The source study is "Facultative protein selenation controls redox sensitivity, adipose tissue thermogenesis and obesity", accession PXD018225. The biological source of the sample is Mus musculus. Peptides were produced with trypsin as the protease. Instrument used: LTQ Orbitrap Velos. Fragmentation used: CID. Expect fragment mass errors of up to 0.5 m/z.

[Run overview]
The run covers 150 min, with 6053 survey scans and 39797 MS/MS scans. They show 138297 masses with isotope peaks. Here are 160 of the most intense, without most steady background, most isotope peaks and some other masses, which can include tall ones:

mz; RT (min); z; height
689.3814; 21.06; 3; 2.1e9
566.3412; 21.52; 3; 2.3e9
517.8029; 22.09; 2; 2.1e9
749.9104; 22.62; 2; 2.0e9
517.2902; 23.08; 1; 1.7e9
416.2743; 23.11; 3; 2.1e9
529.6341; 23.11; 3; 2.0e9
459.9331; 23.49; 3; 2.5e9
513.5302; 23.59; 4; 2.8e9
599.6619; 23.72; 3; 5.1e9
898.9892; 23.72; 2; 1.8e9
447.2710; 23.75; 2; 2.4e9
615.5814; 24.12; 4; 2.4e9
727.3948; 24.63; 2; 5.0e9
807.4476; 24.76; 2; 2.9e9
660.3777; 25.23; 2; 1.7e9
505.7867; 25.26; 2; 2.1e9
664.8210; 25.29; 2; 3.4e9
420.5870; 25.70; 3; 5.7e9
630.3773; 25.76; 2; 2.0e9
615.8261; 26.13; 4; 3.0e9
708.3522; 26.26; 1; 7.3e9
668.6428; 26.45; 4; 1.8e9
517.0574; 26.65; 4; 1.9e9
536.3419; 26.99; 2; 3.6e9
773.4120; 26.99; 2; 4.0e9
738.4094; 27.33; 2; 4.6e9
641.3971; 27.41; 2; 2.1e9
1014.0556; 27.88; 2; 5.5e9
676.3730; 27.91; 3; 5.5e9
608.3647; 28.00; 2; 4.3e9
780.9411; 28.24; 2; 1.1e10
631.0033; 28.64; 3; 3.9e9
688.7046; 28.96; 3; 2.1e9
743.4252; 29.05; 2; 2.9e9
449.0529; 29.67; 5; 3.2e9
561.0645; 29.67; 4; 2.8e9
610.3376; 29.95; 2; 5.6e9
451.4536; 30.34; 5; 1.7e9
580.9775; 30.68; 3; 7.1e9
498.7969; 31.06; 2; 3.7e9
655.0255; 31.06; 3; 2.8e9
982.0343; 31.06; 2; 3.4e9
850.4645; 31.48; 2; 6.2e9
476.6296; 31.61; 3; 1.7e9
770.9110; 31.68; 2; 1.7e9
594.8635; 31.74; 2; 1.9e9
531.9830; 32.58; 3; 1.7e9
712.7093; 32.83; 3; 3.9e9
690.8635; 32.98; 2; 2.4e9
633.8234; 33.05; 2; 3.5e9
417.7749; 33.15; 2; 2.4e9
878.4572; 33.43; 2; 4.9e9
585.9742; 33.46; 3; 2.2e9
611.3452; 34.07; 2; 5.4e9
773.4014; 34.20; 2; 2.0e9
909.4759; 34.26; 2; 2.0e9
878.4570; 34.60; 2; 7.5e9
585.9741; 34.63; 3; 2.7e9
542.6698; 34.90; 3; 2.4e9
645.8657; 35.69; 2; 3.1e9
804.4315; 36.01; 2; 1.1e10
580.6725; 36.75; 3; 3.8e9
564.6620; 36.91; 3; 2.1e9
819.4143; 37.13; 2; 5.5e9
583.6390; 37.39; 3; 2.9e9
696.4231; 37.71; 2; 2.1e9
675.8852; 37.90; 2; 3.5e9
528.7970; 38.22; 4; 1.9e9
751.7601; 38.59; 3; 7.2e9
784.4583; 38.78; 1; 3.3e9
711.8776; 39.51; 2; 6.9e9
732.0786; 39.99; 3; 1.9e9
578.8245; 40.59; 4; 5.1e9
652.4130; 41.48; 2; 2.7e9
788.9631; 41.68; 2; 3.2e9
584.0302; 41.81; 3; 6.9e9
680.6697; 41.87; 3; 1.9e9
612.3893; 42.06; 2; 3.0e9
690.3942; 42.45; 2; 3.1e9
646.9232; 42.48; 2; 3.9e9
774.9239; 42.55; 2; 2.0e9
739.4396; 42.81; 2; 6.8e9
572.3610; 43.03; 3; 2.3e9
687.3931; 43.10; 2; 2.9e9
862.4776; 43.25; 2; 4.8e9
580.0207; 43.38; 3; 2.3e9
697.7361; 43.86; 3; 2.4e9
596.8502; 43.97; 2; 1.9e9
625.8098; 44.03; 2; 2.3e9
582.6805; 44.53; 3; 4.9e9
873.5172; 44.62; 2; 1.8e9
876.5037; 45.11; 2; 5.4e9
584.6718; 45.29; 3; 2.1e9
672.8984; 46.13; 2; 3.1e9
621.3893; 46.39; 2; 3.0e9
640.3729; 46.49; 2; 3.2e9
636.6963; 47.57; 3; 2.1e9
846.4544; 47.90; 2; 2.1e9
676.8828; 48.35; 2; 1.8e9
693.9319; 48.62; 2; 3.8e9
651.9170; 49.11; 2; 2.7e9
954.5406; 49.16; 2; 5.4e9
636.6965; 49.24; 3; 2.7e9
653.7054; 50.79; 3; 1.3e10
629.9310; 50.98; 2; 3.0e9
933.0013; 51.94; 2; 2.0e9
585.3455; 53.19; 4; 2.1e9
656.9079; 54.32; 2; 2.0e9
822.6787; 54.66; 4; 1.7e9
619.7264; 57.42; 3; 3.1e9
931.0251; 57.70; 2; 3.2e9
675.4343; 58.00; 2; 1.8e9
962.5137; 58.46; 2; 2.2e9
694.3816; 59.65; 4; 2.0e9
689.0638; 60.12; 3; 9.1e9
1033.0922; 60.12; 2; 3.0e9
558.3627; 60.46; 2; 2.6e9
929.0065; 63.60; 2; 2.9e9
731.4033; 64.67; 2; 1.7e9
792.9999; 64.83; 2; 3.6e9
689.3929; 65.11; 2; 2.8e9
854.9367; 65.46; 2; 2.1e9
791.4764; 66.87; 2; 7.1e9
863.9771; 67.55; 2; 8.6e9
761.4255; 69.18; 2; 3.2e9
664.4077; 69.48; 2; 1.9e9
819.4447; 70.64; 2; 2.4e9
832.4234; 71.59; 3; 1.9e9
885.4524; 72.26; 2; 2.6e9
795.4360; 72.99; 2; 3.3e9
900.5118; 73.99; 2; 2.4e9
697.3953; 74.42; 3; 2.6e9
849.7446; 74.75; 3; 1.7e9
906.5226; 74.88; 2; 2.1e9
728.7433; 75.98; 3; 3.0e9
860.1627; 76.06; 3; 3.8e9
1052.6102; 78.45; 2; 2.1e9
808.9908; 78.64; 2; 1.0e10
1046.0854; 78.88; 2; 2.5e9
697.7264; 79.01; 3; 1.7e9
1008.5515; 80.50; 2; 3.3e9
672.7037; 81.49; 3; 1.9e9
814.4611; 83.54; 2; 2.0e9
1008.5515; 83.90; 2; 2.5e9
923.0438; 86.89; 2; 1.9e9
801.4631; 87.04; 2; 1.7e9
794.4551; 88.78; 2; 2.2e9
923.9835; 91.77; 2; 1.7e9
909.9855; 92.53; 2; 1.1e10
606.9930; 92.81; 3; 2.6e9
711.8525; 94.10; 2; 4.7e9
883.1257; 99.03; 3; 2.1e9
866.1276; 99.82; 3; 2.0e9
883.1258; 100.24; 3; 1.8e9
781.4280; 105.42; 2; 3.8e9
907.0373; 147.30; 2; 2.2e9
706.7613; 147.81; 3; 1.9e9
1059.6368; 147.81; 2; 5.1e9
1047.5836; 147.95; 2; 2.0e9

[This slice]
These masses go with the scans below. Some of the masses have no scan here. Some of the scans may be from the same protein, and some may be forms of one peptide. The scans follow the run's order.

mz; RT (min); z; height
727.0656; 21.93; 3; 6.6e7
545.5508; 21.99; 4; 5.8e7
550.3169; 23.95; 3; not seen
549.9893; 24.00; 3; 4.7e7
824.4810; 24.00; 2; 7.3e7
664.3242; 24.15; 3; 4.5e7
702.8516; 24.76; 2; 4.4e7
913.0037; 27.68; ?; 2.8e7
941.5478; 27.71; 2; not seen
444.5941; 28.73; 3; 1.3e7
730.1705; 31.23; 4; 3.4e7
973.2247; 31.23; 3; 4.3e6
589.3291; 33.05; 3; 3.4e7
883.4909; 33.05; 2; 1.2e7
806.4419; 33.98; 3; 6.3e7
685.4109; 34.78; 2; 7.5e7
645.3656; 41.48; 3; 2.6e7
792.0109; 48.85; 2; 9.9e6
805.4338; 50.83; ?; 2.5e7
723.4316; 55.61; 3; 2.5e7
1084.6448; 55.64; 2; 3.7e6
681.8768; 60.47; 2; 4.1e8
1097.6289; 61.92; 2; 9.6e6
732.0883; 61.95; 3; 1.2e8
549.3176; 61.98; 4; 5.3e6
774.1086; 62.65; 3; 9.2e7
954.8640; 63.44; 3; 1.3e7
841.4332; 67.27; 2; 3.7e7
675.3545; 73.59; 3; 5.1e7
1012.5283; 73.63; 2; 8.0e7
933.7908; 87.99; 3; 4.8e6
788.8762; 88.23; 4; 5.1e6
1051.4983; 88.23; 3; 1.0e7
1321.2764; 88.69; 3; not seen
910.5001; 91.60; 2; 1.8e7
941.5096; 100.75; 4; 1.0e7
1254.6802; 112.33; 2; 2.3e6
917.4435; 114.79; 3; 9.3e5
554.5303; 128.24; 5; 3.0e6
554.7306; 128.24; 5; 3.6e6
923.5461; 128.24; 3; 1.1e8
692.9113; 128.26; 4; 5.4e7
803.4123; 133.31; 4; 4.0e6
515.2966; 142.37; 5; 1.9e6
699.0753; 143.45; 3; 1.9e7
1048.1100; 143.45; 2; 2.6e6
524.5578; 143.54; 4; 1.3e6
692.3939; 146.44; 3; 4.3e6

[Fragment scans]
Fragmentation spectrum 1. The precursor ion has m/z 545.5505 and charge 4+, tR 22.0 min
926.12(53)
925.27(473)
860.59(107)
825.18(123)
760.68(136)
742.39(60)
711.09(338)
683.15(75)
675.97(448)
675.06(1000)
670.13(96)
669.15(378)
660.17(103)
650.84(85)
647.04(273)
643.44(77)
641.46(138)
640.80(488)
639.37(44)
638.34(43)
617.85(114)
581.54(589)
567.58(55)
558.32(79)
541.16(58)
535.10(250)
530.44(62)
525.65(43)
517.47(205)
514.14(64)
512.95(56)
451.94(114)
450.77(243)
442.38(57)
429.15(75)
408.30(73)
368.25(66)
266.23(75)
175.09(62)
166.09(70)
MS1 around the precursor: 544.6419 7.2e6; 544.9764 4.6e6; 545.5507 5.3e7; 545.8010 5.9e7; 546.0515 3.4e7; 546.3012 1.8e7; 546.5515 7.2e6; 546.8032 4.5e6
Likeliest peptide: (+229.16)-VK(+229.16)ESMQMQVEAERR
Match probability: 99%
Marked peaks: {"175.09": "y1", "166.09": "y2^2", "266.23": "y4^2", "660.17": "y5", "639.37": "y10^2", "683.15": "y11^2", "617.85": "y13^3", "408.30": "b3^2", "517.47": "b5^2", "581.54": "b6^2", "647.04": "b7^2", "711.09": "b8^2", "760.68": "b9^2", "825.18": "b10^2", "860.59": "b11^2", "925.27": "b12^2", "669.15": "b13^3", "442.38": "y3-H2O", "643.44": "y5-NH3", "742.39": "y6-NH3", "541.16": "parent-H2O^4"}

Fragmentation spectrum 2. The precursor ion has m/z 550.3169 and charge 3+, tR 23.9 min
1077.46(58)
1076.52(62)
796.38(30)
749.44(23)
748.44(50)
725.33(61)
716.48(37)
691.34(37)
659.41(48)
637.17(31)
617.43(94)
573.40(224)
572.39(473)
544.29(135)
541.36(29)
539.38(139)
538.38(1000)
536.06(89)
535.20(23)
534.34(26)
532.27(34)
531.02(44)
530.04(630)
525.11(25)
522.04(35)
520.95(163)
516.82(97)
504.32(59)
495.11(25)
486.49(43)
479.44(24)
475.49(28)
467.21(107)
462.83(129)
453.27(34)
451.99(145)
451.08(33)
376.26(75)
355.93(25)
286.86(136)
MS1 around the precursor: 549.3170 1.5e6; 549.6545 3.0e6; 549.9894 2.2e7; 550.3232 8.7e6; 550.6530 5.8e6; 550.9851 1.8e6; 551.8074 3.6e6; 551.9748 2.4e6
Likeliest peptide: (+229.16)-AVYQ(+0.98)GPGSSPVK(+229.16)
Match probability: 45%
Competing matches: (+229.16)-AVYQGPGSSPVK(+229.16) selected as M+1 [10%]
Marked peaks (top candidate): {"376.26": "y1", "475.49": "y2", "572.39": "y3", "286.86": "y3^2", "659.41": "y4", "451.08": "y7^2", "479.44": "y8^2", "451.99": "b7^2", "530.04": "b9-H2O^2", "573.40": "y3 13C"}

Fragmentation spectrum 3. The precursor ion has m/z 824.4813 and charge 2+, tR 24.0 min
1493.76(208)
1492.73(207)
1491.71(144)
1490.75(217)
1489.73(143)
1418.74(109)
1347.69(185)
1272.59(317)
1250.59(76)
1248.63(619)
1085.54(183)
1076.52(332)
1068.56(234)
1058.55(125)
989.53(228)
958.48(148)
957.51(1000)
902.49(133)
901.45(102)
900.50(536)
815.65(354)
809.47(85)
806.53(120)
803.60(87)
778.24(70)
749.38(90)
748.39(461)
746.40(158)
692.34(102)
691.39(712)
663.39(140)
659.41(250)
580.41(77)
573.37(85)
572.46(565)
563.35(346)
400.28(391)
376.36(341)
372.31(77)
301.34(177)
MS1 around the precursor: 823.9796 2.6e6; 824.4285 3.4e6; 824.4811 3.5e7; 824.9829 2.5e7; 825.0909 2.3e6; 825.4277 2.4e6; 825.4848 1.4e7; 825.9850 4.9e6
Likeliest peptide: (+229.16)-AVYQGPGSSPVK(+229.16)
Match probability: 99%
Marked peaks: {"376.36": "y1", "572.46": "y3", "659.41": "y4", "746.40": "y5", "803.60": "y6", "900.50": "y7", "957.51": "y8", "1085.54": "y9", "1248.63": "y10", "1347.69": "y11", "301.34": "b1", "400.28": "b2", "563.35": "b3", "691.39": "b4", "748.39": "b5", "902.49": "b7", "989.53": "b8", "1076.52": "b9", "1272.59": "b11", "1068.56": "y9-NH3", "1058.55": "b9-H2O", "372.31": "a2", "663.39": "a4", "815.65": "parent-H2O^2", "573.37": "y3 13C", "692.34": "b4 13C", "749.38": "b5 13C", "901.45": "y7 13C", "958.48": "y8 13C"}

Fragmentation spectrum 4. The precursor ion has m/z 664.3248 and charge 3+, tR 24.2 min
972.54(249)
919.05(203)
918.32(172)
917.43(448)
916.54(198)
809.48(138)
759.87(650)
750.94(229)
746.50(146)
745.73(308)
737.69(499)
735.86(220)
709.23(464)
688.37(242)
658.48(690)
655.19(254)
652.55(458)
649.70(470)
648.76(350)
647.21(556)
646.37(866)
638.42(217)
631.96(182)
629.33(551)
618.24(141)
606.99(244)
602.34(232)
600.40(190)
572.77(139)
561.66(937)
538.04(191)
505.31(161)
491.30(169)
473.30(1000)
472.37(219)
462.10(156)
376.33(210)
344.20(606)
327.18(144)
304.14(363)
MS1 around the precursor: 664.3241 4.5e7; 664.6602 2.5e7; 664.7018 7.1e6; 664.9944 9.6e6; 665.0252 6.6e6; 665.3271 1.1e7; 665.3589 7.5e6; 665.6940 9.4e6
Likeliest peptide: (+229.16)-RSEC(+125.05)NMC(+125.05)NTPK(+229.16)
Match probability: 99%
Marked peaks: {"376.33": "y1", "688.37": "y4", "916.54": "y5", "602.34": "b3", "538.04": "b6^2", "652.55": "b7^2", "709.23": "b8^2", "473.30": "y2 or b2", "750.94": "b9-H2O^2 or y9-H2O^2", "759.87": "y9^2 or b9^2", "658.48": "parent-H2O^3"}

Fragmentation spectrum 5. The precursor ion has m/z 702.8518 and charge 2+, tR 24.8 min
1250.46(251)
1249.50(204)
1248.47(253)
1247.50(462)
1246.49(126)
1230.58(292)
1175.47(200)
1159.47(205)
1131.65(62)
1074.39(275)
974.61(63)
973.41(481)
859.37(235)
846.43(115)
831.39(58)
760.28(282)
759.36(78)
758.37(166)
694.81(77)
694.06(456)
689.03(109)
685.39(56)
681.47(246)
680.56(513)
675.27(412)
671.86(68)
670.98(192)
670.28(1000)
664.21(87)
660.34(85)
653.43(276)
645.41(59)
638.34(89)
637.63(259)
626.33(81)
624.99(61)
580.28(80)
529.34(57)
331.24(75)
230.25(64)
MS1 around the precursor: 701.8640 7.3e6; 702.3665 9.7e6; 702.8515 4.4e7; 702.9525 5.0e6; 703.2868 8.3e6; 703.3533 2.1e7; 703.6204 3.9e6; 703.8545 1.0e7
Likeliest peptide: (+229.16)-TC(+125.05)SNVNWAR
Match probability: 99%
Marked peaks: {"645.41": "y5", "846.43": "y7", "1074.39": "y8", "331.24": "b1", "760.28": "b4", "859.37": "b5", "973.41": "b6", "1159.47": "b7", "1230.58": "b8", "831.39": "a5", "1131.65": "a7", "694.06": "parent-H2O^2", "694.81": "parent-NH3^2", "974.61": "b6 13C"}

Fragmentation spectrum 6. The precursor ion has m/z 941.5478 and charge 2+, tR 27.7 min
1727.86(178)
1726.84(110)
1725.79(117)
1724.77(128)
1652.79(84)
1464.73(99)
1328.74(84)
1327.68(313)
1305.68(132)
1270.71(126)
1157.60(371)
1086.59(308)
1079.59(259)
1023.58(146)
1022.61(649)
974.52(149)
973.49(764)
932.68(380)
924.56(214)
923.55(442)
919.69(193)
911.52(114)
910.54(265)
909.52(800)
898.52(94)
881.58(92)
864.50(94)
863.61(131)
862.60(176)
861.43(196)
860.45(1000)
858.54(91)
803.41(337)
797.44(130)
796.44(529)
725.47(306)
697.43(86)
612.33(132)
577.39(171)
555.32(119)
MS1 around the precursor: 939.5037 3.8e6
Likeliest peptide: (+229.16)-STHGLAILGPENSK(+229.16)
Match probability: 99%
Marked peaks: {"577.39": "y3", "803.41": "y5", "860.45": "y6", "973.49": "y7", "1086.59": "y8", "1157.60": "y9", "1270.71": "y10", "1327.68": "y11", "1464.73": "y12", "555.32": "b3", "612.33": "b4", "725.47": "b5", "796.44": "b6", "909.52": "b7", "1022.61": "b8", "1079.59": "b9", "1305.68": "b11", "697.43": "a5", "932.68": "parent-H2O^2", "797.44": "b6 13C", "861.43": "y6 13C", "910.54": "b7 13C", "974.52": "y7 13C", "1023.58": "b8 13C", "1328.74": "y11 13C"}

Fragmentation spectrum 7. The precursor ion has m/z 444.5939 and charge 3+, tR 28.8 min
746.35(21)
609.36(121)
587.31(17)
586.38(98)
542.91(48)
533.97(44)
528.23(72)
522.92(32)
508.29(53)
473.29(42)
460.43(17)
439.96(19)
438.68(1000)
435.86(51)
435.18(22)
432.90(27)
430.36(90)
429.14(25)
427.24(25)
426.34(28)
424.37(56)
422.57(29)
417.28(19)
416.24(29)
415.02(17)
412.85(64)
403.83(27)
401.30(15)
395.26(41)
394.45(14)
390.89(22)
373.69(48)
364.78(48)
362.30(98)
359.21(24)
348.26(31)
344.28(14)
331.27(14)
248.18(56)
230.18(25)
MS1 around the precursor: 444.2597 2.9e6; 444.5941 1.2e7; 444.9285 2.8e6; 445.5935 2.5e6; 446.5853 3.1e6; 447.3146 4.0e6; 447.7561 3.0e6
Likeliest peptide: not identified

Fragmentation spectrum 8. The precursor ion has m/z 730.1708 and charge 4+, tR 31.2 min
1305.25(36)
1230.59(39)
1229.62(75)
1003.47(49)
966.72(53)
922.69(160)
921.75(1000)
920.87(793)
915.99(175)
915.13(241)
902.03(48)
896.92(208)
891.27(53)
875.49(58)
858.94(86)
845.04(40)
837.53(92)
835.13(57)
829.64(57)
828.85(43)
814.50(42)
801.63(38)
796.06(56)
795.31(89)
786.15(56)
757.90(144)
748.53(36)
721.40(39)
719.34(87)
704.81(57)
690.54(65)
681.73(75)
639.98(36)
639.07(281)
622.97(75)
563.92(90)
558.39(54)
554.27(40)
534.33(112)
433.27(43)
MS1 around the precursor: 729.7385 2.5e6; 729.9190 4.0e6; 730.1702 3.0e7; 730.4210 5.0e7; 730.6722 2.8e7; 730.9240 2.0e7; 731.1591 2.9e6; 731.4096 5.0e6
Likeliest peptide: (+229.16)-NATIK(+229.16)EESK(+229.16)PEQC(+125.05)LTGK(+229.16)
Match probability: 99%
Marked peaks: {"433.27": "y2", "534.33": "y3", "875.49": "y5", "1003.47": "y6", "1229.62": "y8", "837.53": "y10^2", "902.03": "y11^2", "966.72": "y12^2", "801.63": "y14^3", "858.94": "y16^3", "622.97": "b7^2", "845.04": "b9^2", "563.92": "b9^3", "757.90": "b13^3 or y13-H2O^3", "1230.59": "y8 13C"}

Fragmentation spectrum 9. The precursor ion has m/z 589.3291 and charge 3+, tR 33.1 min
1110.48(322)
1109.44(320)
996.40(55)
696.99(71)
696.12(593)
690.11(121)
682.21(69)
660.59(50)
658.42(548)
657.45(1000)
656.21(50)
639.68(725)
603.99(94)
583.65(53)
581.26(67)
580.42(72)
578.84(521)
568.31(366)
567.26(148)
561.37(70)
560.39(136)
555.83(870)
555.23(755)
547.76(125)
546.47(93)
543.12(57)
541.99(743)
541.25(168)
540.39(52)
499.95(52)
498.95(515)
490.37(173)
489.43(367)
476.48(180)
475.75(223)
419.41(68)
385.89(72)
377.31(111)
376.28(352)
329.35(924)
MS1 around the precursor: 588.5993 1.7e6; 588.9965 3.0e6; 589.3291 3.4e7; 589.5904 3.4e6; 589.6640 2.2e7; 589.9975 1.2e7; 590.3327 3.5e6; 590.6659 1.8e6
Likeliest peptide: (+229.16)-HQDASC(+125.05)LPALK(+229.16)
Match probability: 99%
Marked peaks: {"376.28": "y1", "489.43": "y2", "560.39": "y3", "657.45": "y4", "329.35": "y4^2", "385.89": "y5^2", "578.84": "y8^2", "996.40": "b6", "498.95": "b6^2", "1109.44": "b7", "555.23": "b7^2", "603.99": "b8^2", "639.68": "b9^2", "696.12": "b10^2", "546.47": "b7-H2O^2", "583.65": "parent-H2O^3", "377.31": "y1 13C", "658.42": "y4 13C"}

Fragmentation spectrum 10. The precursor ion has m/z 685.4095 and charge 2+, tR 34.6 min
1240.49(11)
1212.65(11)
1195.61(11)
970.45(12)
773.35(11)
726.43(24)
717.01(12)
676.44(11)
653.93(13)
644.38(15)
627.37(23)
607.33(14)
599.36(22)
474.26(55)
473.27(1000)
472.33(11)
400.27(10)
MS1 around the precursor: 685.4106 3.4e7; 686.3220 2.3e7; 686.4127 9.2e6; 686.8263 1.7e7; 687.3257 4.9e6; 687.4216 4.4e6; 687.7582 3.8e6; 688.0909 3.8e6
Likeliest peptide: (+229.16)-GIINVPVGSER
Match probability: 90%
Marked peaks: {"400.27": "b2", "627.37": "b4", "726.43": "b5", "1195.61": "b10", "599.36": "a4"}

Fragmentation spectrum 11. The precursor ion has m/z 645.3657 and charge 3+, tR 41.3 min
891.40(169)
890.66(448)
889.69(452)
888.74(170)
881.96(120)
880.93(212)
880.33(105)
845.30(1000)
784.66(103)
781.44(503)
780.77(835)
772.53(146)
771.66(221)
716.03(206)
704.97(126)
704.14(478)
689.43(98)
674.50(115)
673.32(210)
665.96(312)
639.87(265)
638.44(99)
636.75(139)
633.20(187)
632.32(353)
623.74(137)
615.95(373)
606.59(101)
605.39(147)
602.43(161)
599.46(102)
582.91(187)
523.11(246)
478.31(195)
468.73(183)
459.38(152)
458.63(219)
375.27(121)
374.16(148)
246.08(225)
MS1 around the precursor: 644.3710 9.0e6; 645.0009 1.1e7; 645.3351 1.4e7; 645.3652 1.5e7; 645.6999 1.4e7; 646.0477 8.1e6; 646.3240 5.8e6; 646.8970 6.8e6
Likeliest peptide: (+229.16)-K(+229.16)SLEQWVTEEAR
Match probability: 99%
Marked peaks: {"246.08": "y2", "605.39": "y5", "704.14": "y6", "523.11": "b5^2", "615.95": "b6^2", "716.03": "b8^2", "780.77": "b9^2", "845.30": "b10^2", "880.93": "b11^2", "704.97": "y6 13C"}

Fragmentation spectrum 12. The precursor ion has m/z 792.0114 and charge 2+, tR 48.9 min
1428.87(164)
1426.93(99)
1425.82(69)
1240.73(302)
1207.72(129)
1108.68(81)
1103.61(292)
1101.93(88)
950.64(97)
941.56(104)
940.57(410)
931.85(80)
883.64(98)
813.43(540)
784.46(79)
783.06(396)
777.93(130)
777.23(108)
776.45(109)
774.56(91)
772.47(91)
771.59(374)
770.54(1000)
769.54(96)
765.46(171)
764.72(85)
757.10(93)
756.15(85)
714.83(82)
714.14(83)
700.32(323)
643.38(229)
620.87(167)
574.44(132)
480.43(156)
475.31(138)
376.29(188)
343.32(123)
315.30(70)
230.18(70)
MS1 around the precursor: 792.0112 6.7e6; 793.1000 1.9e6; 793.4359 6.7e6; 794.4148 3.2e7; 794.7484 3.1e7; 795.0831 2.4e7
Likeliest peptide: (+229.16)-LHYGLPVVVK(+229.16)
Match probability: 99%
Marked peaks: {"376.29": "y1", "475.31": "y2", "574.44": "y3", "770.54": "y5", "883.64": "y6", "940.57": "y7", "1103.61": "y8", "1240.73": "y9", "620.87": "y9^2", "343.32": "b1", "480.43": "b2", "643.38": "b3", "700.32": "b4", "813.43": "b5", "1108.68": "b8", "1207.72": "b9", "315.30": "a1", "783.06": "parent-H2O^2", "771.59": "y5 13C", "941.56": "y7 13C"}

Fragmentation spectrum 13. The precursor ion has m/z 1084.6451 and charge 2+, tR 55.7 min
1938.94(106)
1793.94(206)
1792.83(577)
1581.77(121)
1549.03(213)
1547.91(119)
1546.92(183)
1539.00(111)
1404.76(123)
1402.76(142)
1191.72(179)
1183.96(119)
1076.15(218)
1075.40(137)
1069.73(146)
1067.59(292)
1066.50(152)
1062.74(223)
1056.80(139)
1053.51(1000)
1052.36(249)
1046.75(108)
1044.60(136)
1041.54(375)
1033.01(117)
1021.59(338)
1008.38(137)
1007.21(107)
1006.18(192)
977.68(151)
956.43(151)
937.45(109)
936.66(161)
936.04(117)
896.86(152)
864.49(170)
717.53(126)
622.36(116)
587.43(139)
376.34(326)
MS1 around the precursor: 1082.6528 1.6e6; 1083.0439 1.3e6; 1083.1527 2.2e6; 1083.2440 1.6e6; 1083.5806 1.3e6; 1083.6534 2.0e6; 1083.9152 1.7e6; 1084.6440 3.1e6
Likeliest peptide: (+229.16)-K(+229.16)YNILGTNAIMDK(+229.16)
Match probability: 99%
Marked peaks: {"376.34": "y1", "622.36": "y3", "1021.59": "y7", "1191.72": "y9", "1581.77": "y12", "587.43": "b1", "864.49": "b3", "977.68": "b4", "1546.92": "b10", "1792.83": "b12", "1062.74": "a5", "717.53": "b9^2 or y4-H2O", "1075.40": "parent-H2O^2", "1547.91": "b10 13C", "1793.94": "b12 13C"}

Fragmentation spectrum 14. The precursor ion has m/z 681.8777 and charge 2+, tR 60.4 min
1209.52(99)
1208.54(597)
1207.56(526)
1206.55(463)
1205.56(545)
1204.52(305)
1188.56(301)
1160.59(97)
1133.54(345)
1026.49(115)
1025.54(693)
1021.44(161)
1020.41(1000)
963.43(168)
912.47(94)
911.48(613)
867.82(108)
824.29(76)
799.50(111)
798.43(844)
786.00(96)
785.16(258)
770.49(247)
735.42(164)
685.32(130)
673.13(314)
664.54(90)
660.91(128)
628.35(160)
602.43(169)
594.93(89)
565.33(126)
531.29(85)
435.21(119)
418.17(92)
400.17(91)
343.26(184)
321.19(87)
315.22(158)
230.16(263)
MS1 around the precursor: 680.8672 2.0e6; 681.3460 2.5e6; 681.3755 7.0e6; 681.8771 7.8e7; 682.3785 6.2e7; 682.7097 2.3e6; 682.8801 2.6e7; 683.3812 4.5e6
Likeliest peptide: (+229.16)-LGC(+125.05)GILNYR
Match probability: 99%
Marked peaks: {"565.33": "y4", "735.42": "y6", "963.43": "y7", "1020.41": "y8", "343.26": "b1", "400.17": "b2", "628.35": "b3", "685.32": "b4", "798.43": "b5", "911.48": "b6", "1025.54": "b7", "1188.56": "b8", "321.19": "y2-NH3", "435.21": "y3-NH3", "315.22": "a1", "1160.59": "a8", "673.13": "parent-H2O^2", "799.50": "b5 13C", "912.47": "b6 13C", "1021.44": "y8 13C", "1026.49": "b7 13C"}

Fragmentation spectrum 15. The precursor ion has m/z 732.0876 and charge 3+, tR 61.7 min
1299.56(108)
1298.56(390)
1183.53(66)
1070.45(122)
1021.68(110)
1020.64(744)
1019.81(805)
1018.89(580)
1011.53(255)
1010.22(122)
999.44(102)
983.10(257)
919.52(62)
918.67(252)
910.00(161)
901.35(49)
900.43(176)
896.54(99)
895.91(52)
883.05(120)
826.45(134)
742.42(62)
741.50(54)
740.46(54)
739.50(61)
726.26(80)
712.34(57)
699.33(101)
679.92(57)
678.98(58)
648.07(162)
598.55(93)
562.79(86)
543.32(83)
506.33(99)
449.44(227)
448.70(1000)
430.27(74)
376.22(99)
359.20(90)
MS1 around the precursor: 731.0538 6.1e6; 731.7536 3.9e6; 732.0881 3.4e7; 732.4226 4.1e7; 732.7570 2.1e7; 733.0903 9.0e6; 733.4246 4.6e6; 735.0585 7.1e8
Likeliest peptide: (+229.16)-EAIC(+125.05)EVALDYK(+229.16)K(+229.16)
Match probability: 99%
Marked peaks: {"376.22": "y1", "896.54": "y3", "448.70": "y3^2", "1011.53": "y4", "506.33": "y4^2", "562.79": "y5^2", "598.55": "y6^2", "648.07": "y7^2", "712.34": "y8^2", "826.45": "y9^2", "883.05": "y10^2", "918.67": "y11^2", "359.20": "b1", "430.27": "b2", "543.32": "b3", "900.43": "b5", "999.44": "b6", "1070.45": "b7", "1183.53": "b8", "1298.56": "b9", "726.26": "parent-H2O^3", "901.35": "b5 13C", "1299.56": "b9 13C"}

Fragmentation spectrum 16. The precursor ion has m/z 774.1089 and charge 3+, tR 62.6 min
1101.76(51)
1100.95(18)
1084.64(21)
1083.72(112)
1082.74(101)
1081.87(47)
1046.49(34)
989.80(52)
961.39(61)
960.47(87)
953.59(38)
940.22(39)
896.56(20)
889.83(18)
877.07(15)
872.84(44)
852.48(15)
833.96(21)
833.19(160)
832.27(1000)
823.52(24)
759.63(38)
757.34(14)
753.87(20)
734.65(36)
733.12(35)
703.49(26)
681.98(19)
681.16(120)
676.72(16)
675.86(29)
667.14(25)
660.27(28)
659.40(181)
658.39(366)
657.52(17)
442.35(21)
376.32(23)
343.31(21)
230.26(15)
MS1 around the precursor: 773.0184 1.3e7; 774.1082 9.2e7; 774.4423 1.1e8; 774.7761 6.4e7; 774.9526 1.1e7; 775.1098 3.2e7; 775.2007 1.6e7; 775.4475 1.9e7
Likeliest peptide: (+229.16)-LVTDPTFK(+229.16)PC(+125.05)QMK(+229.16)
Match probability: 99%
Marked peaks: {"376.32": "y1", "960.47": "y5", "733.12": "y7^2", "832.27": "y9^2", "940.22": "y11^2", "989.80": "y12^2", "343.31": "b1", "442.35": "b2", "658.39": "b4", "681.16": "b8^2", "961.39": "y5 13C"}

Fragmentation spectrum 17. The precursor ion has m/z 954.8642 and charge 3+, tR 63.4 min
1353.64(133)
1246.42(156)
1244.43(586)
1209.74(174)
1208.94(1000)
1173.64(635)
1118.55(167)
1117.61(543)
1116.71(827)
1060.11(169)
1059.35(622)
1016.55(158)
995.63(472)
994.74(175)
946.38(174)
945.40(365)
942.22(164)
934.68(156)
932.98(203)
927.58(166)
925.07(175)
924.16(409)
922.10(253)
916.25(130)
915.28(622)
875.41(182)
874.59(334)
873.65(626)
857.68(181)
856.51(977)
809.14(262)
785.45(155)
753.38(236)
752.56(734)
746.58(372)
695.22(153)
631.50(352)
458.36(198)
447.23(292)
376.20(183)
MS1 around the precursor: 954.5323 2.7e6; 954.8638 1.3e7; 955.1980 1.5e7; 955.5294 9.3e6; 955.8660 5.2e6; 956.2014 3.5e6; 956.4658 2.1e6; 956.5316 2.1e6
Likeliest peptide: (+229.16)-K(+229.16)HELMQYDLETAAQDLAAK(+229.16)
Match probability: 99%
Marked peaks: {"376.20": "y1", "447.23": "y2", "631.50": "y4", "746.58": "y5", "945.40": "y7", "1016.55": "y8", "1246.42": "y10", "695.22": "b7^2", "752.56": "b8^2", "809.14": "b9^2", "873.65": "b10^2", "924.16": "b11^2", "1059.35": "b14^2", "1116.71": "b15^2", "1208.94": "b17^2", "1244.43": "b18^2", "927.58": "y7-H2O", "946.38": "y7 13C"}

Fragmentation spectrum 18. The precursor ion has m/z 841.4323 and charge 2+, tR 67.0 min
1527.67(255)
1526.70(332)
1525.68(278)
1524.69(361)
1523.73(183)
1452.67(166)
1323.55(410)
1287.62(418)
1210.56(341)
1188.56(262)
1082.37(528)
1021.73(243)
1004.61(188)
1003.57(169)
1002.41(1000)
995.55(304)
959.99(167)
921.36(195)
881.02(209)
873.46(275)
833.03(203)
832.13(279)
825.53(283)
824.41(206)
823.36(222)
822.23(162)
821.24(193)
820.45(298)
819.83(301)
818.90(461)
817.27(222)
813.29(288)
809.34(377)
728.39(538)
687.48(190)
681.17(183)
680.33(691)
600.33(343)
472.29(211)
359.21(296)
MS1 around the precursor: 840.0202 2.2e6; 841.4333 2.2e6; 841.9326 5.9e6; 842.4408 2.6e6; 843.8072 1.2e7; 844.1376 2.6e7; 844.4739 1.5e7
Likeliest peptide: (+229.16)-ELQSWEWVYGR
Match probability: 99%
Marked peaks: {"680.33": "y5", "809.34": "y6", "995.55": "y7", "1082.37": "y8", "1210.56": "y9", "1323.55": "y10", "359.21": "b1", "472.29": "b2", "600.33": "b3", "687.48": "b4", "873.46": "b5", "1002.41": "b6", "1188.56": "b7", "1287.62": "b8", "681.17": "y5 13C", "1003.57": "b6 13C"}

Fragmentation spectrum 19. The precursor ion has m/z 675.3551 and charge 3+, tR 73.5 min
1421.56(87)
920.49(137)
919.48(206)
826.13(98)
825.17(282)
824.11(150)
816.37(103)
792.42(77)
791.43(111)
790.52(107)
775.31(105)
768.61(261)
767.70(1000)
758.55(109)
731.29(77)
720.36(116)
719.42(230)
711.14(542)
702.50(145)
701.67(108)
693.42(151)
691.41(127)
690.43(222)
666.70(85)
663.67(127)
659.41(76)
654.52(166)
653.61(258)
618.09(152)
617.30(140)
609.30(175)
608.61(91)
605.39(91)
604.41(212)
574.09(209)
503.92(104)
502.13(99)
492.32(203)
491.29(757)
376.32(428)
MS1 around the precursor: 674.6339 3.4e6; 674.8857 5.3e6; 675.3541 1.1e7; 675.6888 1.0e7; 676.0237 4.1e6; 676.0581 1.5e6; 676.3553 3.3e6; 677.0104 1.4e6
Likeliest peptide: (+229.16)-AELFTQSC(+125.05)ADLDK(+229.16)
Match probability: 99%
Marked peaks: {"376.32": "y1", "491.29": "y2", "604.41": "y3", "719.42": "y4", "790.52": "y5", "617.30": "y8^2", "690.43": "b4", "791.43": "b5", "919.48": "b6", "503.92": "b7^2", "618.09": "b8^2", "653.61": "b9^2", "711.14": "b10^2", "767.70": "b11^2", "825.17": "b12^2", "758.55": "b11-H2O^2", "492.32": "y2 13C", "605.39": "y3 13C", "691.41": "b4 13C", "720.36": "y4 13C", "920.49": "b6 13C"}

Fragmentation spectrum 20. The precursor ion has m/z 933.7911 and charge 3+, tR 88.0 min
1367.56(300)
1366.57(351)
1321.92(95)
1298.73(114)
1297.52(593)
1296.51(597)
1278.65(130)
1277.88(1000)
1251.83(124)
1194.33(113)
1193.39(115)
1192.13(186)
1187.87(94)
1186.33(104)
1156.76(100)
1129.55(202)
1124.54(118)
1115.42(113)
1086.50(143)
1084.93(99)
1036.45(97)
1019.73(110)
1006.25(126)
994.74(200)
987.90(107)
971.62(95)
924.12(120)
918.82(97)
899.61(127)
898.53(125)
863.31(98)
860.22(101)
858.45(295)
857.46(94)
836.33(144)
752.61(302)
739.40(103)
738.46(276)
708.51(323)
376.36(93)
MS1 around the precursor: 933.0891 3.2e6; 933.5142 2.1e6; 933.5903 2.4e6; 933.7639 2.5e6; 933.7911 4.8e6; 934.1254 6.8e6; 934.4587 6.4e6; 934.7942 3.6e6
Likeliest peptide: (+229.16)-MEAAGFTVSGADHPIC(+125.05)PVMLGDAR
Match probability: 90%
Marked peaks: {"858.45": "y8", "1086.50": "y9", "1296.51": "y11", "1084.93": "y20^2", "836.33": "b6", "1036.45": "b8", "1366.57": "b12", "752.61": "b13^2", "857.46": "b15^2", "971.62": "b16^2", "1277.88": "b22^2", "708.51": "y12-H2O^2", "1297.52": "y11 13C", "1367.56": "b12 13C"}

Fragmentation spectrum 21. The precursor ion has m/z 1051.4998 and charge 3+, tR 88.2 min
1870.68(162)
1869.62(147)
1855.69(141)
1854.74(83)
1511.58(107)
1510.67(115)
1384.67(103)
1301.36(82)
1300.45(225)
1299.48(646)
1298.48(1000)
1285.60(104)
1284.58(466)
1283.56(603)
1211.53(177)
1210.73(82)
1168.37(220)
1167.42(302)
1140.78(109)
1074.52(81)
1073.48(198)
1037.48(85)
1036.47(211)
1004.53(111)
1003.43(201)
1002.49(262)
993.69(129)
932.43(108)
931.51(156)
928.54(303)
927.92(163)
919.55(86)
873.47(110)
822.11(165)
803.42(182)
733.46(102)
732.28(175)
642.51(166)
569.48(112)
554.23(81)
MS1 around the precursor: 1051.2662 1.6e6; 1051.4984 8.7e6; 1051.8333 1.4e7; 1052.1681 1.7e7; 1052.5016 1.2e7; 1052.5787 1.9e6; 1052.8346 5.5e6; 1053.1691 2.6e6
Likeliest peptide: (+229.16)-SSLC(+125.05)QYMMPDEETPLAAQAYGLSHR
Match probability: 99%
Marked peaks: {"569.48": "y5", "732.28": "y6", "803.42": "y7", "931.51": "y8", "1002.49": "y9", "1073.48": "y10", "1283.56": "y12", "642.51": "y12^2", "1384.67": "y13", "822.11": "y15^2", "1854.74": "y17", "927.92": "y17^2", "993.69": "y18^2", "1140.78": "y20^2", "873.47": "b5", "1036.47": "b6", "1167.42": "b7", "1298.48": "b8", "1510.67": "b10", "1869.62": "b13", "1211.53": "b19^2", "733.46": "y6 13C", "932.43": "y8 13C", "1003.43": "y9 13C", "1037.48": "b6 13C", "1074.52": "y10 13C", "1168.37": "b7 13C", "1284.58": "y12 13C", "1299.48": "b8 13C", "1511.58": "b10 13C", "1870.68": "b13 13C"}

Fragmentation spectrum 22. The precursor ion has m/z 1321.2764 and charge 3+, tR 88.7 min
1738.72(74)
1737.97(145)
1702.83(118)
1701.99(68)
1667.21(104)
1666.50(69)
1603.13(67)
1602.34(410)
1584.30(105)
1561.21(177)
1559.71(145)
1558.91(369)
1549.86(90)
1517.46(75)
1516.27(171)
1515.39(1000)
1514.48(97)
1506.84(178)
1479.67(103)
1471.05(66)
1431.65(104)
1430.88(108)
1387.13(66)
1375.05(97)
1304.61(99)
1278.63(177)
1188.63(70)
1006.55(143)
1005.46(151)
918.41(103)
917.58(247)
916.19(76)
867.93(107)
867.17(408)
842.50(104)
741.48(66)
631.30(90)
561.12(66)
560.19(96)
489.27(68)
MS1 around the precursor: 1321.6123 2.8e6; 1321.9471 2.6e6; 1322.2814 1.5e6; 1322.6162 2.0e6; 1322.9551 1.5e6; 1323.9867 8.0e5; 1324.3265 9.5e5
Likeliest peptide: (+42.01)-MESVAAESSPALENEHFQETPESNNSVYTSFMK(+229.16)
Match probability: 90%
Marked peaks: {"741.48": "y4", "842.50": "y5", "1005.46": "y6", "1506.84": "y11", "867.17": "y13^2", "917.58": "y14^2", "1430.88": "y22^2", "1666.50": "y27^2", "1701.99": "y28^2", "489.27": "b4", "560.19": "b5", "631.30": "b6"}

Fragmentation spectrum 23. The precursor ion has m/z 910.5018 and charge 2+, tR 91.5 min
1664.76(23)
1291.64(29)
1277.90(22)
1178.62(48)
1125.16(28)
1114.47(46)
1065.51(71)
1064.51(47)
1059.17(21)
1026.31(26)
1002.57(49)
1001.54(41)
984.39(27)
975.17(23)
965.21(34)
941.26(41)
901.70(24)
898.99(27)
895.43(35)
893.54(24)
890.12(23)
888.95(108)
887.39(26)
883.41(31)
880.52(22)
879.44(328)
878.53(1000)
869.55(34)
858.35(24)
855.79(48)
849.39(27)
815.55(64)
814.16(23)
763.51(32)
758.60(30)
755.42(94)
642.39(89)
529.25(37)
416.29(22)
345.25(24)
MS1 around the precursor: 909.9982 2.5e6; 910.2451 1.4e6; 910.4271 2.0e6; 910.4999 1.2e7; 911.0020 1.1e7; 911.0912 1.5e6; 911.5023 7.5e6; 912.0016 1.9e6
Likeliest peptide: (+229.16)-DALLLWC(+125.05)QM(+15.99)K(+229.16)
Match probability: 99%
Marked peaks: {"879.44": "y4", "1065.51": "y5", "1178.62": "y6", "1291.64": "y7", "345.25": "b1", "416.29": "b2", "529.25": "b3", "642.39": "b4", "755.42": "b5", "901.70": "parent-H2O^2", "880.52": "y4 13C"}

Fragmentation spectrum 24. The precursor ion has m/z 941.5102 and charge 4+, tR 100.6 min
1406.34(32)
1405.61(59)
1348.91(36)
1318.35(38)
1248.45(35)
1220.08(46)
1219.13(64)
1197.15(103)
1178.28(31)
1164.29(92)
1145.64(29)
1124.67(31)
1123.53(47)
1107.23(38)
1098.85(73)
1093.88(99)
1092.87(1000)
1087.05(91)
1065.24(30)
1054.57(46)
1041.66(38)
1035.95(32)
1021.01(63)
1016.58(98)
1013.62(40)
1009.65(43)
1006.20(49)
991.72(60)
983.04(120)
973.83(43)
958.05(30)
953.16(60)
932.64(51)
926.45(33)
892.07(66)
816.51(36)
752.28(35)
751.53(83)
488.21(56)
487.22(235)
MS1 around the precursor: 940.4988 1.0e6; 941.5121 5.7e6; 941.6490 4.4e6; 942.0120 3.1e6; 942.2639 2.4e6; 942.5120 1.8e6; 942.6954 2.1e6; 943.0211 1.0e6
Likeliest peptide: (+229.16)-VLSVC(+125.05)SSNK(+229.16)PAIVEAGGMQALGLHLTDPSQR selected as M+1
Match probability: 75%
Competing matches: (+229.16)-VLSVC(+125.05)SSNK(+229.16)PAIVEAGGMQ(+0.98)ALGLHLTDPSQR [10%]
Marked peaks (top candidate): {"487.22": "y4", "816.51": "y7", "1123.53": "y10", "751.53": "b9^2", "892.07": "b12^2", "1006.20": "b14^2", "1041.66": "b15^2", "1098.85": "b17^2", "1164.29": "b18^2", "1348.91": "b22^2", "983.04": "b24^3", "1092.87": "b27^3", "1219.13": "b19-H2O^2", "1087.05": "b27-NH3^3 or b27-H2O^3", "488.21": "y4 13C", "1124.67": "y10 13C"}

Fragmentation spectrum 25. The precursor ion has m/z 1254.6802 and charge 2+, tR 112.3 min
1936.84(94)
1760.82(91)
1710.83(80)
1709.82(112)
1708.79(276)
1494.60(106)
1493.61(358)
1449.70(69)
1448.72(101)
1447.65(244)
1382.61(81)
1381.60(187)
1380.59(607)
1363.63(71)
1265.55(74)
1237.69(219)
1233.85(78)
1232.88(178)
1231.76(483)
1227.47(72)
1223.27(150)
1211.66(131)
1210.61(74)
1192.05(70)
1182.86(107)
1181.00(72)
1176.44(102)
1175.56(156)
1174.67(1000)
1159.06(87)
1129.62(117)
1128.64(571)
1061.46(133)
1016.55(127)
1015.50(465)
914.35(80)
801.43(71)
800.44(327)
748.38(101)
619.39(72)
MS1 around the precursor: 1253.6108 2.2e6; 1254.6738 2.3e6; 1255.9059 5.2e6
Likeliest peptide: (+229.16)-LVS(+27.99)QDNFGFDLPAVEAATK(+229.16)
Match probability: 35%
Marked peaks: {"619.39": "y4", "748.38": "y5", "1015.50": "y8", "1128.64": "y9", "1447.65": "y12", "1708.79": "y14", "800.44": "b5", "914.35": "b6", "1061.46": "b7", "1265.55": "b9", "1380.59": "b10", "1493.61": "b11", "1760.82": "b14", "1363.63": "b10-NH3", "801.43": "b5 13C", "1016.55": "y8 13C", "1129.62": "y9 13C", "1381.60": "b10 13C", "1448.72": "y12 13C", "1494.60": "b11 13C", "1709.82": "y14 13C"}

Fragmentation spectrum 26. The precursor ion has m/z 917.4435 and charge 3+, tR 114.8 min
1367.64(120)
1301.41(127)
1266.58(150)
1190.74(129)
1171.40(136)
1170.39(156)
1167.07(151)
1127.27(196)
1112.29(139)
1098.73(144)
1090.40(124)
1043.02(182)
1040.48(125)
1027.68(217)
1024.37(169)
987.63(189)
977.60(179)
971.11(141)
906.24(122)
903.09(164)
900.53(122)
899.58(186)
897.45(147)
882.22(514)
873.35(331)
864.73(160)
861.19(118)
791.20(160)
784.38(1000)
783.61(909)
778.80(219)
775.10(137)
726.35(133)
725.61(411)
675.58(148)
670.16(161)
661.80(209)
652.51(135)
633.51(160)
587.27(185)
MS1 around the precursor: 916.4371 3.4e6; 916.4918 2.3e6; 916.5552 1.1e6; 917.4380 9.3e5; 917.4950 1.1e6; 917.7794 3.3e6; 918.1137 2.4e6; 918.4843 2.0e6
Likeliest peptide: (+229.16)-K(+229.16)MEELTMQMFNMEDDMLR
Match probability: 90%
Marked peaks: {"1170.39": "y9", "1301.41": "y10", "587.27": "b1", "1190.74": "b6", "725.61": "b8^2", "791.20": "b9^2", "864.73": "b10^2", "1171.40": "y9 13C"}

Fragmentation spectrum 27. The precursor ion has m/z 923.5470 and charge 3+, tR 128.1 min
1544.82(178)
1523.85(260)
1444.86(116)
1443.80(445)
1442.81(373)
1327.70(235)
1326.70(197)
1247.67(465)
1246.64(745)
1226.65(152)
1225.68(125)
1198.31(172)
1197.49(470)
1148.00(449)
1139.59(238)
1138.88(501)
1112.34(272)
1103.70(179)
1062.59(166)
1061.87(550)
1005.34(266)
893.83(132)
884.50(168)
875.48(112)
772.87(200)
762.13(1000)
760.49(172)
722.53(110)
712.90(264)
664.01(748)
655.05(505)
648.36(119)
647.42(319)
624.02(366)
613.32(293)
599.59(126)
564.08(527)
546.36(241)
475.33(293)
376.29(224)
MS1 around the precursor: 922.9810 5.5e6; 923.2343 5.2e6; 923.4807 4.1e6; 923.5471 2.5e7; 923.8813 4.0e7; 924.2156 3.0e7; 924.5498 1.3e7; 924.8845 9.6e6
Likeliest peptide: (+229.16)-IHGFTVNQVTPVPELFLTAVK(+229.16)
Match probability: 99%
Marked peaks: {"376.29": "y1", "475.33": "y2", "546.36": "y3", "647.42": "y4", "760.49": "y5", "1246.64": "y9", "624.02": "y9^2", "1442.81": "y11", "772.87": "y12^2", "884.50": "b6", "564.08": "b8^2", "1225.68": "b9", "613.32": "b9^2", "1326.70": "b10", "664.01": "b10^2", "762.13": "b12^2", "875.48": "b14^2", "1005.34": "b16^2", "1061.87": "b17^2", "1112.34": "b18^2", "1148.00": "b19^2", "1197.49": "b20^2", "655.05": "b10-H2O^2", "1138.88": "b19-H2O^2", "712.90": "b11^2 or y11-H2O^2", "648.36": "y4 13C", "1247.67": "y9 13C"}

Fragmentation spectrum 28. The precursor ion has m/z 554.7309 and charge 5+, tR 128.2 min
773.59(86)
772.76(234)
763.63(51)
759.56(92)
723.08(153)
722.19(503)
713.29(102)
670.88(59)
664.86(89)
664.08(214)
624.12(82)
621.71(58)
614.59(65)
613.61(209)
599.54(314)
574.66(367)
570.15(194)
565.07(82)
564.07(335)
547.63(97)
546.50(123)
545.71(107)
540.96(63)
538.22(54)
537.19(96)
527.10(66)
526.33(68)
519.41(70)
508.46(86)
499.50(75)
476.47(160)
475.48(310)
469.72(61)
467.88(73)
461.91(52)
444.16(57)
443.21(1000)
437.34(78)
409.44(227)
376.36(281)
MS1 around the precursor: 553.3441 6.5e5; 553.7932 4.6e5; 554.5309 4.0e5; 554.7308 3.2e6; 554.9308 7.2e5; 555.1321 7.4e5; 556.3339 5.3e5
Likeliest peptide: (+229.16)-IHGFTVNQVTPVPELFLTAVK(+229.16) selected as M+1
Match probability: 98%
Marked peaks: {"376.36": "y1", "475.48": "y2", "546.50": "y3", "624.12": "y9^2", "722.19": "y11^2", "772.76": "y12^2", "443.21": "b6^2", "564.07": "b8^2", "613.61": "b9^2", "664.08": "b10^2", "519.41": "b3-H2O"}

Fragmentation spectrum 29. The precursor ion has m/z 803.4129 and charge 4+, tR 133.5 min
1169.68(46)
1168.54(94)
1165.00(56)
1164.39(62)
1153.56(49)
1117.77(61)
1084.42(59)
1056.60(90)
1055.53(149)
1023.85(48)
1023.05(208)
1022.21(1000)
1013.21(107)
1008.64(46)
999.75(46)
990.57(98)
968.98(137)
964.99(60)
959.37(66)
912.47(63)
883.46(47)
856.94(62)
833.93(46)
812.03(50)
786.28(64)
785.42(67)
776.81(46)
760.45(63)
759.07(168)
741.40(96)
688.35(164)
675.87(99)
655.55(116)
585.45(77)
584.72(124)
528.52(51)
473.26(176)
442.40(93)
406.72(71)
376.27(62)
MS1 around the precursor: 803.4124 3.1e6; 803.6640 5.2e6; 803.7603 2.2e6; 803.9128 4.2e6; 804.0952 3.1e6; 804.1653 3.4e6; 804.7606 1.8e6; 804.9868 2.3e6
Likeliest peptide: (+229.16)-LDIGLAAGDIP(+15.99)VQYC(+125.05)PQPTNGMVYFR selected as M+2
Match probability: 40%
Competing matches: (+229.16)-LDIGLAAGDIPVQYC(+125.05)PQPTNGM(+15.99)VYFR selected as M+2 [20%]; (+229.16)-LDIGLAAGDIPVQYC(+125.05)P(+15.99)QPTNGMVYFR selected as M+2 [15%]
Marked peaks (top candidate): {"1084.42": "y9", "655.55": "y11^2", "741.40": "b5", "883.46": "b7", "442.40": "b7^2", "1055.53": "b9", "1168.54": "b10", "912.47": "a8", "1056.60": "b9 13C", "1169.68": "b10 13C"}

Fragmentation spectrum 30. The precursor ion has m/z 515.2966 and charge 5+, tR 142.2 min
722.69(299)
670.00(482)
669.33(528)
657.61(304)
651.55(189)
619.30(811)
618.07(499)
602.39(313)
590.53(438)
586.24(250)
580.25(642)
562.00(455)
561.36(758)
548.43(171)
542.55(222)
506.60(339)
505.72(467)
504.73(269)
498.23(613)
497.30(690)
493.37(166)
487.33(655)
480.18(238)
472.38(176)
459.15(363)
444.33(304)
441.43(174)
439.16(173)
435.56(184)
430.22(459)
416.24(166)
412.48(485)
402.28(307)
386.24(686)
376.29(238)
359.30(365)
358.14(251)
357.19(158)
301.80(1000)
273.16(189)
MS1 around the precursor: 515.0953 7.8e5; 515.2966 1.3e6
Likeliest peptide: (+229.16)-DIHTLAQLISAYSLVDPEK(+229.16) selected as M+1
Match probability: 80%
Marked peaks: {"376.29": "y1", "602.39": "y3", "669.33": "y10^2", "504.73": "b7^2", "561.36": "b8^2", "618.07": "b9^2", "430.22": "a2"}

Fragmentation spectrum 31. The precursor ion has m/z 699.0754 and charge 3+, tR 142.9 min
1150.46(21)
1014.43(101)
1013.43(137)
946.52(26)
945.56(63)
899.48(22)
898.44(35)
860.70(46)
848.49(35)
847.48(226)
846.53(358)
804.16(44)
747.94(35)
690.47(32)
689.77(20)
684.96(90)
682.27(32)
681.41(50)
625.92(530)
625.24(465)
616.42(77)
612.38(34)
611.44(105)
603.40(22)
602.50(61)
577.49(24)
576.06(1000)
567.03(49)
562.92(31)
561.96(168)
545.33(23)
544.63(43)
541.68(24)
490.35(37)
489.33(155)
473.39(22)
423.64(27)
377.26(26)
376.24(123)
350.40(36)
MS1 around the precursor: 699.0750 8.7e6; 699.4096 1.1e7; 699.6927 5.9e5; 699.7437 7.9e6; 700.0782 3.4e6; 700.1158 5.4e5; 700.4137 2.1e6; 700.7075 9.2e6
Likeliest peptide: (+229.16)-LC(+125.05)EVVDHVFPLLK(+229.16)
Match probability: 99%
Marked peaks: {"376.24": "y1", "489.33": "y2", "602.50": "y3", "846.53": "y5", "945.56": "y6", "473.39": "y6^2", "898.44": "b5", "1013.43": "b6", "1150.46": "b7", "576.06": "b7^2", "625.24": "b8^2", "681.41": "y4-H2O", "616.42": "b8-H2O^2", "377.26": "y1 13C", "490.35": "y2 13C", "603.40": "y3 13C", "847.48": "y5 13C", "899.48": "b5 13C", "946.52": "y6 13C", "1014.43": "b6 13C"}

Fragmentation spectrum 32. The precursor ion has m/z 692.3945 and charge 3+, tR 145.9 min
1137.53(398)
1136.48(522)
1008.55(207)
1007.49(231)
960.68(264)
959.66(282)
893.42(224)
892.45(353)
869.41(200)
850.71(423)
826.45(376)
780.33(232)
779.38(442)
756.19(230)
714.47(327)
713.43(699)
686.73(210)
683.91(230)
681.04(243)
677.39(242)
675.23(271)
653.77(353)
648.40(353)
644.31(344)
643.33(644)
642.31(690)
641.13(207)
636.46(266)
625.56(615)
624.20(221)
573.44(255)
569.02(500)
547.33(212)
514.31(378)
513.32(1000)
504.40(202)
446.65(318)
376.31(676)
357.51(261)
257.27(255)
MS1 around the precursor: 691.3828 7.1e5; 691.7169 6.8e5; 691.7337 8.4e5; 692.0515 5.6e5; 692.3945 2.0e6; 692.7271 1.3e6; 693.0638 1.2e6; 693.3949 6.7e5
Likeliest peptide: (+229.16)-AFVTMLDELLAEHK(+229.16)
Match probability: 99%
Marked peaks: {"376.31": "y1", "513.32": "y2", "257.27": "y2^2", "642.31": "y3", "713.43": "y4", "826.45": "y5", "547.33": "b3", "648.40": "b4", "779.38": "b5", "892.45": "b6", "1007.49": "b7", "504.40": "b7^2", "1136.48": "b8", "569.02": "b8^2", "625.56": "b9^2", "850.71": "b13^2", "686.73": "parent-H2O^3", "514.31": "y2 13C", "780.33": "b5 13C", "893.42": "b6 13C", "1137.53": "b8 13C"}

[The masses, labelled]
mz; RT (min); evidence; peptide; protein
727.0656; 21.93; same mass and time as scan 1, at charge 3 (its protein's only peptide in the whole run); (+229.16)-VK(+229.16)ESMQMQVEAERR; Stoml2 (rests on one peptide)
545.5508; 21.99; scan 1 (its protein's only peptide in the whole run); (+229.16)-VK(+229.16)ESMQMQVEAERR; Stoml2 (rests on one peptide)
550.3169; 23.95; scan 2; (+229.16)-AVYQ(+0.98)GPGSSPVK(+229.16) (only a guess); Comt, if the peptide is right
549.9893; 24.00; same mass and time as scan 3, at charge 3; (+229.16)-AVYQGPGSSPVK(+229.16); Comt
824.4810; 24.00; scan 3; (+229.16)-AVYQGPGSSPVK(+229.16); Comt
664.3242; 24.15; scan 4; (+229.16)-RSEC(+125.05)NMC(+125.05)NTPK(+229.16); Zranb2
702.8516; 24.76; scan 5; (+229.16)-TC(+125.05)SNVNWAR; Zranb2
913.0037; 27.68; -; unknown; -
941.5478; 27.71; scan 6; (+229.16)-STHGLAILGPENSK(+229.16); Pitrm1
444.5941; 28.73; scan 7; unknown; -
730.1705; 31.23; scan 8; (+229.16)-NATIK(+229.16)EESK(+229.16)PEQC(+125.05)LTGK(+229.16); Lpin1
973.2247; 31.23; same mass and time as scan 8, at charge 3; (+229.16)-NATIK(+229.16)EESK(+229.16)PEQC(+125.05)LTGK(+229.16); Lpin1
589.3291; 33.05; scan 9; (+229.16)-HQDASC(+125.05)LPALK(+229.16); Pitrm1
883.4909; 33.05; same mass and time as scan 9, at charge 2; (+229.16)-HQDASC(+125.05)LPALK(+229.16); Pitrm1
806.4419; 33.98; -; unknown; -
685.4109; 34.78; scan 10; (+229.16)-GIINVPVGSER; Golm1
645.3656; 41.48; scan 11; (+229.16)-K(+229.16)SLEQWVTEEAR; Cyp2d22
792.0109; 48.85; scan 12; (+229.16)-LHYGLPVVVK(+229.16); Ctnnb1
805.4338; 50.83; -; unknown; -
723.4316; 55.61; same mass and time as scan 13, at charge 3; (+229.16)-K(+229.16)YNILGTNAIMDK(+229.16); Hnrnpul1
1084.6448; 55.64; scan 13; (+229.16)-K(+229.16)YNILGTNAIMDK(+229.16); Hnrnpul1
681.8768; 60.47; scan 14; (+229.16)-LGC(+125.05)GILNYR; Pitrm1
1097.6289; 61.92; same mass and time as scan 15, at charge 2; (+229.16)-EAIC(+125.05)EVALDYK(+229.16)K(+229.16); Sptbn1
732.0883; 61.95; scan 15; (+229.16)-EAIC(+125.05)EVALDYK(+229.16)K(+229.16); Sptbn1
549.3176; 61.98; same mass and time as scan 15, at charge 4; (+229.16)-EAIC(+125.05)EVALDYK(+229.16)K(+229.16); Sptbn1
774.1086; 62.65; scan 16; (+229.16)-LVTDPTFK(+229.16)PC(+125.05)QMK(+229.16); Pitrm1
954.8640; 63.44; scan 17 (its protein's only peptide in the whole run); (+229.16)-K(+229.16)HELMQYDLETAAQDLAAK(+229.16); Snx4 (rests on one peptide)
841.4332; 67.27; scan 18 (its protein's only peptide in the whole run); (+229.16)-ELQSWEWVYGR; Lipt1 (rests on one peptide)
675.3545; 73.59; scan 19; (+229.16)-AELFTQSC(+125.05)ADLDK(+229.16); Sptbn1
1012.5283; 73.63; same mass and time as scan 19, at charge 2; (+229.16)-AELFTQSC(+125.05)ADLDK(+229.16); Sptbn1
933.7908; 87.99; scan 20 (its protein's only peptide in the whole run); (+229.16)-MEAAGFTVSGADHPIC(+125.05)PVMLGDAR; Gcat (rests on one peptide)
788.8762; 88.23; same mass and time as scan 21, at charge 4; (+229.16)-SSLC(+125.05)QYMMPDEETPLAAQAYGLSHR; Pex3
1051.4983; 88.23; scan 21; (+229.16)-SSLC(+125.05)QYMMPDEETPLAAQAYGLSHR; Pex3
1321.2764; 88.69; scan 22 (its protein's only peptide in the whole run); (+42.01)-MESVAAESSPALENEHFQETPESNNSVYTSFMK(+229.16); Prkag1 (rests on one peptide)
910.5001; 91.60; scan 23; (+229.16)-DALLLWC(+125.05)QM(+15.99)K(+229.16); Sptbn1 (or a close relative)
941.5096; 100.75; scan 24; (+229.16)-VLSVC(+125.05)SSNK(+229.16)PAIVEAGGMQALGLHLTDPSQR selected as M+1 (modification uncertain); Ctnnb1
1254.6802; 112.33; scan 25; (+229.16)-LVS(+27.99)QDNFGFDLPAVEAATK(+229.16) (only a guess); Sptbn1, if the peptide is right
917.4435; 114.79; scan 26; (+229.16)-K(+229.16)MEELTMQMFNMEDDMLR; Ikbip
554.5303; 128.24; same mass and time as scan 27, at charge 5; (+229.16)-IHGFTVNQVTPVPELFLTAVK(+229.16); Pitrm1
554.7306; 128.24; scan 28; (+229.16)-IHGFTVNQVTPVPELFLTAVK(+229.16) selected as M+1; Pitrm1
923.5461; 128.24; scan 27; (+229.16)-IHGFTVNQVTPVPELFLTAVK(+229.16); Pitrm1
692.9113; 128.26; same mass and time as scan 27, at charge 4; (+229.16)-IHGFTVNQVTPVPELFLTAVK(+229.16); Pitrm1
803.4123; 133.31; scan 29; (+229.16)-LDIGLAAGDIP(+15.99)VQYC(+125.05)PQPTNGMVYFR selected as M+2 (only a guess); Pitrm1, if the peptide is right
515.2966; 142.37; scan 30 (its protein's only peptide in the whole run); (+229.16)-DIHTLAQLISAYSLVDPEK(+229.16) selected as M+1 (uncertain); Srp72, if the peptide is right (rests on one peptide)
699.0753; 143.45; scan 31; (+229.16)-LC(+125.05)EVVDHVFPLLK(+229.16); Lpin1
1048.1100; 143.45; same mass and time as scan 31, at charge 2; (+229.16)-LC(+125.05)EVVDHVFPLLK(+229.16); Lpin1
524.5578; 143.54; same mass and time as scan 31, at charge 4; (+229.16)-LC(+125.05)EVVDHVFPLLK(+229.16); Lpin1
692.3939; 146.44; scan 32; (+229.16)-AFVTMLDELLAEHK(+229.16); Cyp2d22

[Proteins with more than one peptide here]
- Scans 4 and 5: 2 peptides of Zinc finger Ran-binding domain-containing protein 2 (Zranb2, Q9R020). These scans cover residues 73-92 of its 330 residues.
- Scans 6, 9, 14, 16, 27 and 28: 5 peptides of Presequence protease, mitochondrial (Pitrm1, Q8K411). These scans cover residues 46-66, 551-561, 625-633, 841-853 and 1013-1026 of its 1036 residues. Scan 29 may belong here too.
- Scans 8 and 31: 2 peptides of Phosphatidate phosphatase LPIN1 (Lpin1, Q91ZP3). These scans cover residues 595-611 and 876-888 of its 924 residues.
- Scans 11 and 32: 2 peptides of Cytochrome P450 (Cyp2d22, Q9JKY7). These scans cover residues 150-161 and 249-262 of its 500 residues.
- Scans 12 and 24: 2 peptides of Catenin beta-1 (Ctnnb1, Q02248). These scans cover residues 346-376 and 487-496 of its 781 residues.
- Scans 15, 19 and 23: 3 peptides of Spectrin beta chain, non-erythrocytic 1 (Sptbn1, Q62261). These scans cover residues 177-186, 1382-1394 and 2258-2269 of its 2363 residues. 1 of the peptides could also come from a close relative. Scan 25 may belong here too.